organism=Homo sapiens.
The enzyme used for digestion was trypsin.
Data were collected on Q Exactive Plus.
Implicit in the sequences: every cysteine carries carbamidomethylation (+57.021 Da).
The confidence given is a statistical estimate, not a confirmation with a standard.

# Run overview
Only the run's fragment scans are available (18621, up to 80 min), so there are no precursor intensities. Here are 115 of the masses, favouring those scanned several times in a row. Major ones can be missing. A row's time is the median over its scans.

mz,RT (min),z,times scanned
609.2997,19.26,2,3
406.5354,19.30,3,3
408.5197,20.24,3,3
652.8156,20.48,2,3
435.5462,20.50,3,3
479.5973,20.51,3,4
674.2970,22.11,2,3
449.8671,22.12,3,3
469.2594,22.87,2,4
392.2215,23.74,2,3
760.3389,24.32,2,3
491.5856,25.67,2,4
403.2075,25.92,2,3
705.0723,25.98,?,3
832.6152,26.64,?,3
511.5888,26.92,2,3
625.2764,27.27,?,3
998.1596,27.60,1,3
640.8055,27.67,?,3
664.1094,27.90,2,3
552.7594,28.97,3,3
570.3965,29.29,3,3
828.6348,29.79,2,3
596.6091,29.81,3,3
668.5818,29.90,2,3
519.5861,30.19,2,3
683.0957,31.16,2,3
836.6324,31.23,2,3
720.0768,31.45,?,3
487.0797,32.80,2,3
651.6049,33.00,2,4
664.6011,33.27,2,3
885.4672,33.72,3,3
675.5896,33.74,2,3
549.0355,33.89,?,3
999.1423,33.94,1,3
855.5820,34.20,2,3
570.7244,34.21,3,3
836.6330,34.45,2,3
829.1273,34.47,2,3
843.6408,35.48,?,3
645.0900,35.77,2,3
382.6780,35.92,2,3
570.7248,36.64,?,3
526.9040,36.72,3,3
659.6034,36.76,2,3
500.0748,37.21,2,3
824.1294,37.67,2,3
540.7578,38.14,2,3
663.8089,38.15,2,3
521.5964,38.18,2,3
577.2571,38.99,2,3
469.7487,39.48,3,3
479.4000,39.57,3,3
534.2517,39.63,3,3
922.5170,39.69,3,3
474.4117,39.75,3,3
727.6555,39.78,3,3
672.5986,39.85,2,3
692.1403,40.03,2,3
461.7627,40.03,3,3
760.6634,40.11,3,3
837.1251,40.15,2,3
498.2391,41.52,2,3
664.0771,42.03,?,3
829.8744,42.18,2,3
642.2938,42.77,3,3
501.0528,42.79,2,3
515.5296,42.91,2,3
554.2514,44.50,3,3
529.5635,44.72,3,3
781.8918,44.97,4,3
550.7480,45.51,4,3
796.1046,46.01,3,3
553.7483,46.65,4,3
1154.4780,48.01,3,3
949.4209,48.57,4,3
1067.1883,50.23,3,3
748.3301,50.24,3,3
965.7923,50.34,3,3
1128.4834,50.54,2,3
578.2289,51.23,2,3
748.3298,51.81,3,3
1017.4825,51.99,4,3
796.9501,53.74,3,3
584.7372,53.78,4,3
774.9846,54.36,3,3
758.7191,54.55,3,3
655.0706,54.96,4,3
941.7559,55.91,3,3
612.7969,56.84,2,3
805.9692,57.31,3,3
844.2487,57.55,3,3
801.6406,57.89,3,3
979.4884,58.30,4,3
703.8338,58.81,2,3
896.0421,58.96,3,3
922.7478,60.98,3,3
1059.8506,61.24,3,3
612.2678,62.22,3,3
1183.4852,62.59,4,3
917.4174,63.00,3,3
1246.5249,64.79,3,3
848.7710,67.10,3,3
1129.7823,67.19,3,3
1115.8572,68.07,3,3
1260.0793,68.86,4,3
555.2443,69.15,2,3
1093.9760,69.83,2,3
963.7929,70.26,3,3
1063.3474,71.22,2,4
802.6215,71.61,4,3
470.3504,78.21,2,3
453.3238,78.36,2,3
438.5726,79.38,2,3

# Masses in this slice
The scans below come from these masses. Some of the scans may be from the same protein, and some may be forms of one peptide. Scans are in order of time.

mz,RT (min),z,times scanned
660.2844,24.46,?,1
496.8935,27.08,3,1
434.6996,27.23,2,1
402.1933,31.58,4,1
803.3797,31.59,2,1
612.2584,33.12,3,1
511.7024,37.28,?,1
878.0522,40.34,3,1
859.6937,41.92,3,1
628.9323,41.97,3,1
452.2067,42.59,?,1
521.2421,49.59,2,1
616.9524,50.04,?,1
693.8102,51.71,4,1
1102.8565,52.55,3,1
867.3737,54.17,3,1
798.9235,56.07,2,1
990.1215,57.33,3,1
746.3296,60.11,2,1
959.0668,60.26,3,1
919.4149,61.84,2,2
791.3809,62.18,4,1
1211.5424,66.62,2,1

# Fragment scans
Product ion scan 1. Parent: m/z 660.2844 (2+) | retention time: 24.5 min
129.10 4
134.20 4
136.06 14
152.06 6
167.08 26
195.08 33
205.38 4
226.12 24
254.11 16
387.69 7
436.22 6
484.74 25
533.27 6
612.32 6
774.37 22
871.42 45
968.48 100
Best hit: SS[Phospho]PPPPPSGSSSR, more likely than not, 75% or S[Phospho]SPPPPPSGSSSR, less likely, 15%
These differ only in where the modification sits.
Ion assignments for the leading candidate: b3-H3PO4 254.11; y8²⁺ 387.69; y4 436.22; y10²⁺ 484.74; y11²⁺ 533.27; y8 774.37; y9 871.42; y10 968.48

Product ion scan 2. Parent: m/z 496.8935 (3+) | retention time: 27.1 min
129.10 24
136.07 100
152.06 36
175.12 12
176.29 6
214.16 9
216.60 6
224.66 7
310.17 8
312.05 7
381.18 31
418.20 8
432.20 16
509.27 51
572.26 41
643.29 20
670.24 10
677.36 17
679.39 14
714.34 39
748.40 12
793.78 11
Best hit: KPPADPAAAAS[Phospho]PCR, highly likely, 90%
Ion assignments: y1 175.12; y3²⁺ 216.60; internal PPAD 381.18; y3 432.20; b5 509.27; y5-H3PO4 572.26; y6-H3PO4 643.29; y5 670.24; b7 677.36; y7-H3PO4 714.34; b8 748.40

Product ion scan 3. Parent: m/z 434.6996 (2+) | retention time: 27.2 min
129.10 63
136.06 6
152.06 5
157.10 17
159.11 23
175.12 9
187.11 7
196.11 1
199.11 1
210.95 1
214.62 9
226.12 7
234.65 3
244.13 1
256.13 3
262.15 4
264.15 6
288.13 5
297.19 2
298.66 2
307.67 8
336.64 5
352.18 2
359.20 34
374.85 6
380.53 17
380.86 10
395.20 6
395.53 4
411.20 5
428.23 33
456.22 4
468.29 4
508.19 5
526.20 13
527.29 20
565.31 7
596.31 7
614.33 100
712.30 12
Best hit: GVSVS[Phospho]PSR, almost certain, 99%
Ion assignments: a2 129.10; b2 157.10; internal VS-CO 159.11; y1 175.12; internal VS 187.11; y4-H3PO4²⁺ 214.62; b3-H2O 226.12; b3 244.13; y2 262.15; y5-H3PO4²⁺ 264.15; y6-H3PO4²⁺ 307.67; y3 359.20; y4-H3PO4 428.23; y4-H2O 508.19; y4 526.20; y5-H3PO4 527.29; y6-H3PO4 614.33; y6 712.30

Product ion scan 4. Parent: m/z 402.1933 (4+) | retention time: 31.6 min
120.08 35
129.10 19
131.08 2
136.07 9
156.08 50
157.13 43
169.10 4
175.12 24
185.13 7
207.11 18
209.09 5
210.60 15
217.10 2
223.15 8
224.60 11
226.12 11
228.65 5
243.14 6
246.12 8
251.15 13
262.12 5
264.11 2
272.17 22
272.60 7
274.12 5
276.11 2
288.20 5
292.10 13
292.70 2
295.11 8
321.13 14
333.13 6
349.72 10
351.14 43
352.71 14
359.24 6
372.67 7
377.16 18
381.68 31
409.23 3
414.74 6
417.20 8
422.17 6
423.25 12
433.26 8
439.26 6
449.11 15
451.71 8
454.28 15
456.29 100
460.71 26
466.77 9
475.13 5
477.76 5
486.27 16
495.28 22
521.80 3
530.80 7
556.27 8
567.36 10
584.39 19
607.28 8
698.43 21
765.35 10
Best hit: S[Phospho]HSGPAGSFNKPAIR, about even, 55% or SHS[Phospho]GPAGSFNKPAIR, about even, 45%
These differ only in where the modification sits.
Ion assignments for the leading candidate: F immonium 120.08; internal AI-CO 157.13; internal PA 169.10; y1 175.12; internal AI 185.13; b5-H3PO4²⁺ 224.60; internal GPA 226.12; y4²⁺ 228.65; internal NK 243.14; internal FN 262.12; y2 288.20; y5²⁺ 292.70; y6²⁺ 349.72; b4-H3PO4 351.14; y3 359.24; y7-NH3²⁺ 414.74; y7²⁺ 423.25; y4-NH3 439.26; b4 449.11; y4 456.29; y8²⁺ 466.77; y9-H2O²⁺ 486.27; y9²⁺ 495.28; y10-H2O²⁺ 521.80; y10²⁺ 530.80; y5-NH3 567.36; y5 584.39; y6 698.43

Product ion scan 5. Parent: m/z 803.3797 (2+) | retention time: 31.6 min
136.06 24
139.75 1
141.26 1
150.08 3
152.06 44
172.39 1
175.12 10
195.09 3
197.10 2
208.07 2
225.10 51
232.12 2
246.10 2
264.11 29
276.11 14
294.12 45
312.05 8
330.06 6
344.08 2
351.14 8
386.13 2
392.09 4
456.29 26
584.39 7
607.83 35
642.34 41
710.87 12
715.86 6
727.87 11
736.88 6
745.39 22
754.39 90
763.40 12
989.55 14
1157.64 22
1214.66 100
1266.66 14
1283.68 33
Best hit: SHS[Phospho]GPAGSFNKPAIR, almost certain, 99%
Ion assignments: y1 175.12; a2 197.10; b2 225.10; b3-H3PO4 294.12; b4-H3PO4 351.14; b3 392.09; y4 456.29; y5 584.39; y12²⁺ 607.83; y13-H3PO4²⁺ 642.34; y14-H3PO4²⁺ 710.87; precursor-H3PO4²⁺ 754.39; y9 989.55; y11 1157.64; y12 1214.66; y13-H3PO4 1283.68

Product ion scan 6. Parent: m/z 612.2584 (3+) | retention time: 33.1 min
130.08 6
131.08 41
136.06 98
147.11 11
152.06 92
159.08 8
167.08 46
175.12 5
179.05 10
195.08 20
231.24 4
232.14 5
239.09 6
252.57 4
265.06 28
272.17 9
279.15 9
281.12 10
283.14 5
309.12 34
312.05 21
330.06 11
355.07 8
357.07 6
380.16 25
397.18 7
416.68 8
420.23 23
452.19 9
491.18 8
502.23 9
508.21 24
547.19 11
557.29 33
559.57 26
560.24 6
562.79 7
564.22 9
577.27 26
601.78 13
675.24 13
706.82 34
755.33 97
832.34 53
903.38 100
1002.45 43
Best hit: SAPS[Phospho]PNAQVACDHCLK, highly likely, 95%
Ion assignments: y1-NH3 130.08; a2 131.08; y1 147.11; b2 159.08; y4²⁺ 279.15; internal PNA 283.14; y6²⁺ 416.68; y3 420.23; y7²⁺ 452.19; internal PS[Phospho]PNA 547.19; y4 557.29; y14³⁺ 559.57; y12²⁺ 706.82; y6 832.34; y7 903.38; y8 1002.45

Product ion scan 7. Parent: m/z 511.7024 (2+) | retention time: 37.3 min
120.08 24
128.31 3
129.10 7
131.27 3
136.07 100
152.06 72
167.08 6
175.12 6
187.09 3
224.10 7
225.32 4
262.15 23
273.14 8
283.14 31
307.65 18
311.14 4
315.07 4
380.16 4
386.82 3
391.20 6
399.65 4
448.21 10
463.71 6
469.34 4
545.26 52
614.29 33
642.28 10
Best hit: YFS[Phospho]PGESR, almost certain, 99%
Ion assignments: F immonium 120.08; y1 175.12; y2 262.15; y5²⁺ 273.14; a2 283.14; y6-H3PO4²⁺ 307.65; b2 311.14; internal FS[Phospho] 315.07; b3-H3PO4 380.16; y3 391.20; y4 448.21; y5 545.26; y6-H3PO4 614.29

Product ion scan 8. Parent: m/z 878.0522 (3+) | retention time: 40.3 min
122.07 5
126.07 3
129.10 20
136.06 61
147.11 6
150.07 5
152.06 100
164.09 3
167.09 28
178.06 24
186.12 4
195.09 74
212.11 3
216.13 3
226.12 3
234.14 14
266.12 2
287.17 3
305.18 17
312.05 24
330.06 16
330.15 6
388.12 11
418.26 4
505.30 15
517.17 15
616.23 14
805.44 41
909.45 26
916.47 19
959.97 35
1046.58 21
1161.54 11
Best hit: unknown

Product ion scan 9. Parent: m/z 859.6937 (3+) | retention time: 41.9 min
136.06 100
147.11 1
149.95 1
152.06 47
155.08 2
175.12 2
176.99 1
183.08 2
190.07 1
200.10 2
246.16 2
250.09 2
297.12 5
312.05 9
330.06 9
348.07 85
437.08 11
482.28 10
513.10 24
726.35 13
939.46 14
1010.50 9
Best hit: QANYGFS[Phospho]NDGASSSTANVEDVHAR, less likely, 20% or QANYGFSNDGAS[Phospho]SSTANVEDVHAR, less likely, 20% or QANYGFSNDGASS[Phospho]STANVEDVHAR, less likely, 20% or QANYGFSNDGASSS[Phospho]TANVEDVHAR, less likely, 15%
These differ only in where the modification sits.
Ion assignments for the leading candidate: y1 175.12; b2-NH3 183.08; b2 200.10; y2 246.16; b3-NH3 297.12; y4 482.28; y6 726.35; y8 939.46; y9 1010.50

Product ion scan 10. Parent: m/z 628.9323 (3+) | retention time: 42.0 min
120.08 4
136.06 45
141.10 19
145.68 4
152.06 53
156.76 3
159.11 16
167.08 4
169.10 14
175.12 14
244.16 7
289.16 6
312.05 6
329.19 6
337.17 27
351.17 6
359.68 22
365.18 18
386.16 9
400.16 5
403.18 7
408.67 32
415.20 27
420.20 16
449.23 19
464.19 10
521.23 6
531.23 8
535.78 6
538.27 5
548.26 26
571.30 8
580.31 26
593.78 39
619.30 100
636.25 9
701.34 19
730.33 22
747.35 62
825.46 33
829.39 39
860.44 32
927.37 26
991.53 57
Best hit: S[Phospho]VSRGS[Phospho]YQLQAQMNR, about even, 45% or S[Phospho]VS[Phospho]RGSYQLQAQMNR, less likely, 25% or S[Phospho]VSRGSY[Phospho]QLQAQMNR, less likely, 15% or SVS[Phospho]RGS[Phospho]YQLQAQMNR, less likely, 10%
These differ only in where the modification sits.
Ion assignments for the leading candidate: b2-H3PO4 169.10; y1 175.12; y2 289.16; b7-H3PO4²⁺ 400.16; y3-NH3 403.18; y3 420.20; b8-H3PO4²⁺ 464.19; y4-NH3 531.23; y4 548.26; y5 619.30; b6-H3PO4 636.25; y6-NH3 730.33; y6 747.35; y7 860.44; b8-H3PO4 927.37

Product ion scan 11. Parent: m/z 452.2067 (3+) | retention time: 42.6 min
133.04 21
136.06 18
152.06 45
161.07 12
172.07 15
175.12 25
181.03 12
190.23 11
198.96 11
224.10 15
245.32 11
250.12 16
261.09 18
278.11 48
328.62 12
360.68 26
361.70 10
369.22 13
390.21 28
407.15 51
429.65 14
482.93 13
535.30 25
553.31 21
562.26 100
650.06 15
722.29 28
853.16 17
Best hit: NYELLCGDNTR, almost certain, 99%
Ion assignments: C(cam) immonium 133.04; y1 175.12; a2 250.12; b2-NH3 261.09; b2 278.11; y3 390.21; b3 407.15; y5 562.26; y6 722.29

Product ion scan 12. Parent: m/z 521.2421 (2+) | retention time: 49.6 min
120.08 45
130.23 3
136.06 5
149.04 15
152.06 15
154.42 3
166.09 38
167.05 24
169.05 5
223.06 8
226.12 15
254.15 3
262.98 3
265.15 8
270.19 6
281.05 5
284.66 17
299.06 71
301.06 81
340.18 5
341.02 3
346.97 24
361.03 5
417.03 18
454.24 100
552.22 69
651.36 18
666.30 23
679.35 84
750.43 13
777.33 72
Best hit: RIS[Phospho]DPQVF, almost certain, 99%
Ion assignments: F immonium 120.08; y1 166.09; internal PQ 226.12; y2 265.15; b2 270.19; b6-H3PO4²⁺ 340.18; b4-H3PO4 454.24; b4 552.22; b6-H3PO4 679.35; b6 777.33

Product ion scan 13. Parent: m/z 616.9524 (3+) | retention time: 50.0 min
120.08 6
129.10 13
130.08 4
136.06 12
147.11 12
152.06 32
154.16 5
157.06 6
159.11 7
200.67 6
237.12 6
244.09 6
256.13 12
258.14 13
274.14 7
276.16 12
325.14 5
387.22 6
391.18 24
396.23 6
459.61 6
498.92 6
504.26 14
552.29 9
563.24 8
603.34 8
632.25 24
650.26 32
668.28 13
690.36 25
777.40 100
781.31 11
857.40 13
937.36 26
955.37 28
Best hit: RGS[Phospho]ISSMSSVSSVLDEK, highly likely, 90% or RGSIS[Phospho]SMSSVSSVLDEK, less likely, 5%
These differ only in where the modification sits.
Ion assignments for the leading candidate: y1-H2O 129.10; y1-NH3 130.08; y1 147.11; internal SSV-H2O 256.13; y2-H2O 258.14; internal SSV 274.14; y2 276.16; y3 391.18; b4-H3PO4 396.23; y4 504.26; b5-H2O 563.24; y5 603.34; b6-H2O 650.26; b6 668.28; y6 690.36; y7 777.40; b7-H2O 781.31; b9-H2O 955.37

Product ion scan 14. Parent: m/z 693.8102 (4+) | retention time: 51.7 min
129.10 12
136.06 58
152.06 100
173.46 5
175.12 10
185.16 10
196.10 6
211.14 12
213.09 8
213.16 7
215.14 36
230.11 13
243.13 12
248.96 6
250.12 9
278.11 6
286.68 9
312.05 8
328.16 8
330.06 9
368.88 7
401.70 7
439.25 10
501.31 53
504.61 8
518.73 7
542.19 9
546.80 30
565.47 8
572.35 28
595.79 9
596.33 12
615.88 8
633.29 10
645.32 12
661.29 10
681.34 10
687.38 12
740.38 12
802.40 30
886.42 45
Best hit: IEDS[Phospho]EPHIPLIDDTDAEDDAPTKR, highly likely, 85%
Ion assignments: y1 175.12; a2 215.14; b2 243.13; y5²⁺ 286.68; y7²⁺ 401.70; y4 501.31; y5 572.35; y6 687.38; y7 802.40; y16²⁺ 886.42

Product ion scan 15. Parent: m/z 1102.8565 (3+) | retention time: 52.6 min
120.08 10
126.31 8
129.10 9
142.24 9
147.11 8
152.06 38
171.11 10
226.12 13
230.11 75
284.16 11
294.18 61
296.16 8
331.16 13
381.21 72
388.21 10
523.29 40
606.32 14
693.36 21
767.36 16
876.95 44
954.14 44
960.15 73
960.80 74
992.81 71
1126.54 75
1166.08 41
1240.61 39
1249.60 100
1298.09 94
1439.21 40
Best hit: TQTPPVSPAPQPTEERLPSS[Phospho]PVYEDAASFK, more likely than not, 65% or TQTPPVSPAPQPTEERLPS[Phospho]SPVYEDAASFK, less likely, 10% or TQTPPVSPAPQPT[Phospho]EERLPSSPVYEDAASFK, less likely, 10%
These differ only in where the modification sits.
Ion assignments for the leading candidate: F immonium 120.08; y1-H2O 129.10; y1 147.11; internal PQ 226.12; b2 230.11; internal PVS 284.16; y2 294.18; internal TPP 296.16; b3 331.16; y3 381.21; y5 523.29; b6-H2O 606.32; b7-H2O 693.36; y7 767.36; y27³⁺ 992.81; y10 1126.54; y23-H3PO4²⁺ 1249.60

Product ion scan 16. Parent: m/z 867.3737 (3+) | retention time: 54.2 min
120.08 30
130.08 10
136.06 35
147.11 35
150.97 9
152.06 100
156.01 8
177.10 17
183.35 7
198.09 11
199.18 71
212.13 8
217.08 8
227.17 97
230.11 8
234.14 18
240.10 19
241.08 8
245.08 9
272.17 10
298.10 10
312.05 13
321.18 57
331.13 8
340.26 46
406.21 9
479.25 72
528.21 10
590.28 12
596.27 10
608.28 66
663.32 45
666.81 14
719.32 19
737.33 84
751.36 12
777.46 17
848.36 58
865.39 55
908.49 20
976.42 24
Best hit: ILLVDS[Phospho]PGMGNADDEQQEEGTSSK, highly likely, 90%
Ion assignments: y1-NH3 130.08; y1 147.11; a2 199.18; internal DE-CO 217.08; b2 227.17; y2 234.14; internal DE 245.08; y3 321.18; b3 340.26; y5 479.25; y6-H2O 590.28; y6 608.28; y7-H2O 719.32; y7 737.33; b8-H3PO4 777.46; y8-NH3 848.36; y8 865.39; b9-H3PO4 908.49; y9-NH3 976.42

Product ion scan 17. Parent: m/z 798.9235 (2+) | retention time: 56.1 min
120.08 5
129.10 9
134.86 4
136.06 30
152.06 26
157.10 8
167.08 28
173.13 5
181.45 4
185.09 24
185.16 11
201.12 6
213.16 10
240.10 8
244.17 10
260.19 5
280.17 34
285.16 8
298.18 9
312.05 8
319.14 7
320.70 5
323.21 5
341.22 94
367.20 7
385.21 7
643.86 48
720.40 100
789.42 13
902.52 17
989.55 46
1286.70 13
Best hit: VLPSISLS[Phospho]PGPQPPK, almost certain, 99%
Ion assignments: y1-H2O 129.10; internal PS-CO 157.10; internal PS-H2O 167.08; internal SI-CO 173.13; internal PS 185.09; a2 185.16; internal SI 201.12; b2 213.16; y2 244.17; internal LPS-H2O 280.17; internal LPS 298.18; y3-H2O 323.21; y3 341.22; internal PSIS 385.21; y13-H3PO4²⁺ 643.86; y7 720.40; y8-H3PO4 789.42; y9-H3PO4 902.52; y10-H3PO4 989.55; y13-H3PO4 1286.70

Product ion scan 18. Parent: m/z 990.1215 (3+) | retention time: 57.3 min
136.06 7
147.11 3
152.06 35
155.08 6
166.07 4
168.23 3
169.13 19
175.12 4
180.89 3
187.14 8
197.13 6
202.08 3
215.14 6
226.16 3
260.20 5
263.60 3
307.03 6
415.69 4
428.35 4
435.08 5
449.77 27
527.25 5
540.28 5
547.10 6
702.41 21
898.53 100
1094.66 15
Best hit: TLENS[Phospho]PISSCDTSDTEGPVPVNSAAVLK, about even, 50% or TLENSPIS[Phospho]SCDTSDTEGPVPVNSAAVLK, less likely, 10% or TLENSPISSCDTS[Phospho]DTEGPVPVNSAAVLK, less likely, 10% or TLENSPISS[Phospho]CDTSDTEGPVPVNSAAVLK, less likely, 5%
These differ only in where the modification sits.
Ion assignments for the leading candidate: y1 147.11; internal GP 155.08; a2 187.14; b2-H2O 197.13; internal NS 202.08; b2 215.14; y2 260.20; y9²⁺ 449.77; b5-H3PO4 527.25; internal PVNSAA 540.28; y7 702.41; y9 898.53; y11 1094.66

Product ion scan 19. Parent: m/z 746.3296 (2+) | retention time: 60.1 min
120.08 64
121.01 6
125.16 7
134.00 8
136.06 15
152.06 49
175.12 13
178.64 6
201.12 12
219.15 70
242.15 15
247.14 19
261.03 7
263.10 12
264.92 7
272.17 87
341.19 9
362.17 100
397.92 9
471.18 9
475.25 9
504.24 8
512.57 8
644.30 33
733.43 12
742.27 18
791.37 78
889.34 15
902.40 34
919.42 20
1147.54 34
Best hit: VFDLQFSTDS[Phospho]PR, almost certain, 98%
Ion assignments: F immonium 120.08; y1 175.12; a2 219.15; internal LQ 242.15; b2 247.14; internal FD 263.10; y2 272.17; y3-H3PO4 341.19; b3 362.17; b4 475.25; internal FDLQ 504.24; y6-H3PO4 644.30; y6 742.27; y7-H3PO4 791.37; y7 889.34; y8-H3PO4 919.42; y10-H3PO4 1147.54

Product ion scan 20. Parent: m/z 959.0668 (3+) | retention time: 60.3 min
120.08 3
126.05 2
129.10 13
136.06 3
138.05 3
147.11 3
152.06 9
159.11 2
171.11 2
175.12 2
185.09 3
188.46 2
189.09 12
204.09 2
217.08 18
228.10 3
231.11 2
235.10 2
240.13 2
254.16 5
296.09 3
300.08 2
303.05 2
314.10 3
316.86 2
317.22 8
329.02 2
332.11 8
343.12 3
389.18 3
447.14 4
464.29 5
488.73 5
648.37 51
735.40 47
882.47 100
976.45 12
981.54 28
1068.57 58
Best hit: SEDDS[Phospho]AKFDSNEEDSASVFSPSFGLK, about even, 40% or SEDDSAKFDS[Phospho]NEEDSASVFSPSFGLK, less likely, 35% or SEDDSAKFDSNEEDS[Phospho]ASVFSPSFGLK, less likely, 15%
These differ only in where the modification sits.
Ion assignments for the leading candidate: F immonium 120.08; y1-H2O 129.10; y1 147.11; y3²⁺ 159.11; internal GL 171.11; internal SP 185.09; a2 189.09; b2 217.08; b3-H2O 314.10; y3 317.22; b3 332.11; internal PSFG 389.18; b4 447.14; y4 464.29; y6 648.37; y7 735.40; y8 882.47; y9 981.54; y10 1068.57

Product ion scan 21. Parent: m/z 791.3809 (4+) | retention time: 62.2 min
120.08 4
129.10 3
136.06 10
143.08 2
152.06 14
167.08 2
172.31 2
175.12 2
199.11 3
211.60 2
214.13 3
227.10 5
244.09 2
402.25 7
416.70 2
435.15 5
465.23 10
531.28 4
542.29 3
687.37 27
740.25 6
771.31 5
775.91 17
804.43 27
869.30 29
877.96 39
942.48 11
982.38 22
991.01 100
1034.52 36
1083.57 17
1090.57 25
Best hit: RGS[Phospho]MNNELLSPEFGPVRDPLADGVEGLGR, almost certain, 99%
Ion assignments: F immonium 120.08; y1 175.12; internal PE-CO 199.11; b2 214.13; internal PE 227.10; internal NE 244.09; y4 402.25; b7²⁺ 435.15; y5 531.28; y11²⁺ 542.29; y7 687.37; b6 740.25; b7-H3PO4 771.31; y15²⁺ 775.91; y16²⁺ 804.43; b7 869.30; y17²⁺ 877.96; y18²⁺ 942.48; b8 982.38; y19²⁺ 991.01; y20²⁺ 1034.52; y11 1083.57

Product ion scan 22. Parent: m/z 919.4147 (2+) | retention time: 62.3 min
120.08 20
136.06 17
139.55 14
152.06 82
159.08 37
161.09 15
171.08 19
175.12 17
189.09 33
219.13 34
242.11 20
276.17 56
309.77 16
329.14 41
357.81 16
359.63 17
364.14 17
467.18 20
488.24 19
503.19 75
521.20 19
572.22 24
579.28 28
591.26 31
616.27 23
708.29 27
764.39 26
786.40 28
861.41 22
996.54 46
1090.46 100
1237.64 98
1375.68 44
Best hit: SAT[Phospho]SSSPGSPLHSLETSL, less likely, 35% or SATS[Phospho]SSPGSPLHSLETSL, less likely, 25% or SATSSS[Phospho]PGSPLHSLETSL, less likely, 20%
These differ only in where the modification sits.
Ion assignments for the leading candidate: b2 159.08; y2 219.13; b3-H3PO4 242.11; b4-H3PO4 329.14; y7 786.40; y9 996.54; y12 1237.64

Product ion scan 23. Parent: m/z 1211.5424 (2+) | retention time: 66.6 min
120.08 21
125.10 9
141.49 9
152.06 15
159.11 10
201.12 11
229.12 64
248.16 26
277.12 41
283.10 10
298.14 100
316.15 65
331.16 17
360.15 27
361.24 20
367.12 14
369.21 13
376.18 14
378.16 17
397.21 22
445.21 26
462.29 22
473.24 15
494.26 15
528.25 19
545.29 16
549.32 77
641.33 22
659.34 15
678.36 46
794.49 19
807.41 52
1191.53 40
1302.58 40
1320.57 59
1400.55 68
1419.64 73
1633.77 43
Best hit: VESVFETLVEDS[Phospho]AEEESTLTK, almost certain, 99%
Ion assignments: F immonium 120.08; a2 201.12; b2 229.12; y2 248.16; internal FE 277.12; b3-H2O 298.14; b3 316.15; internal FET-H2O 360.15; y3 361.24; internal VFE 376.18; internal FET 378.16; b4-H2O 397.21; y4 462.29; y5 549.32; y6 678.36; y7 807.41; y11-H3PO4 1191.53; y12-H3PO4 1320.57; y12-H2O 1400.55; y13-H3PO4 1419.64; y15-H3PO4 1633.77

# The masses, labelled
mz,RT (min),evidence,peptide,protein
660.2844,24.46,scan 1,SS[Phospho]PPPPPSGSSSR (site uncertain),ZNF318
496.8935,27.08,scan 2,KPPADPAAAAS[Phospho]PCR,EGLN1
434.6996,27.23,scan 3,GVSVS[Phospho]PSR,ZC3H18
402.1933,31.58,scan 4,S[Phospho]HSGPAGSFNKPAIR (site uncertain),ERRFI1
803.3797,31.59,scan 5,SHS[Phospho]GPAGSFNKPAIR,ERRFI1
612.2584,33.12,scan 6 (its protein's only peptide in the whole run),SAPS[Phospho]PNAQVACDHCLK,TRIM25 (rests on one peptide)
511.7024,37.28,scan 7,YFS[Phospho]PGESR,SVIL
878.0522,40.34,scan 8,not assigned,-
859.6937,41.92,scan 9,QANYGFS[Phospho]NDGASSSTANVEDVHAR (only a guess),"HTATSF1, if the peptide is right"
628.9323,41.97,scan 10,S[Phospho]VSRGS[Phospho]YQLQAQMNR (site uncertain),WDR13
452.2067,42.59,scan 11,NYELLCGDNTR,"TF of Bos taurus, a contaminant"
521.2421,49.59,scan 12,RIS[Phospho]DPQVF,FILIP1L
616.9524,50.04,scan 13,RGS[Phospho]ISSMSSVSSVLDEK (site uncertain),RBSN
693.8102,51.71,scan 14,IEDS[Phospho]EPHIPLIDDTDAEDDAPTKR,ATP2B1
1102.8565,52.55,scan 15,TQTPPVSPAPQPTEERLPSS[Phospho]PVYEDAASFK (site uncertain),CTTN
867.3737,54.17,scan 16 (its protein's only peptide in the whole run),ILLVDS[Phospho]PGMGNADDEQQEEGTSSK,GTF3C4 (rests on one peptide)
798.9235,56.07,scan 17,VLPSISLS[Phospho]PGPQPPK,RAD9A
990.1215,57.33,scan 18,TLENS[Phospho]PISSCDTSDTEGPVPVNSAAVLK (only a guess),"AFAP1, if the peptide is right"
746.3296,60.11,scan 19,VFDLQFSTDS[Phospho]PR,NCAPH
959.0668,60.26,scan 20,SEDDS[Phospho]AKFDSNEEDSASVFSPSFGLK (site uncertain),TOP2B
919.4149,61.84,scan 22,SAT[Phospho]SSSPGSPLHSLETSL (only a guess),"ATP2B1 (or a close relative), if the peptide is right"
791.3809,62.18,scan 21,RGS[Phospho]MNNELLSPEFGPVRDPLADGVEGLGR,PITPNM1
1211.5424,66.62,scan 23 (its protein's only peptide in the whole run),VESVFETLVEDS[Phospho]AEEESTLTK,HYOU1 (rests on one peptide)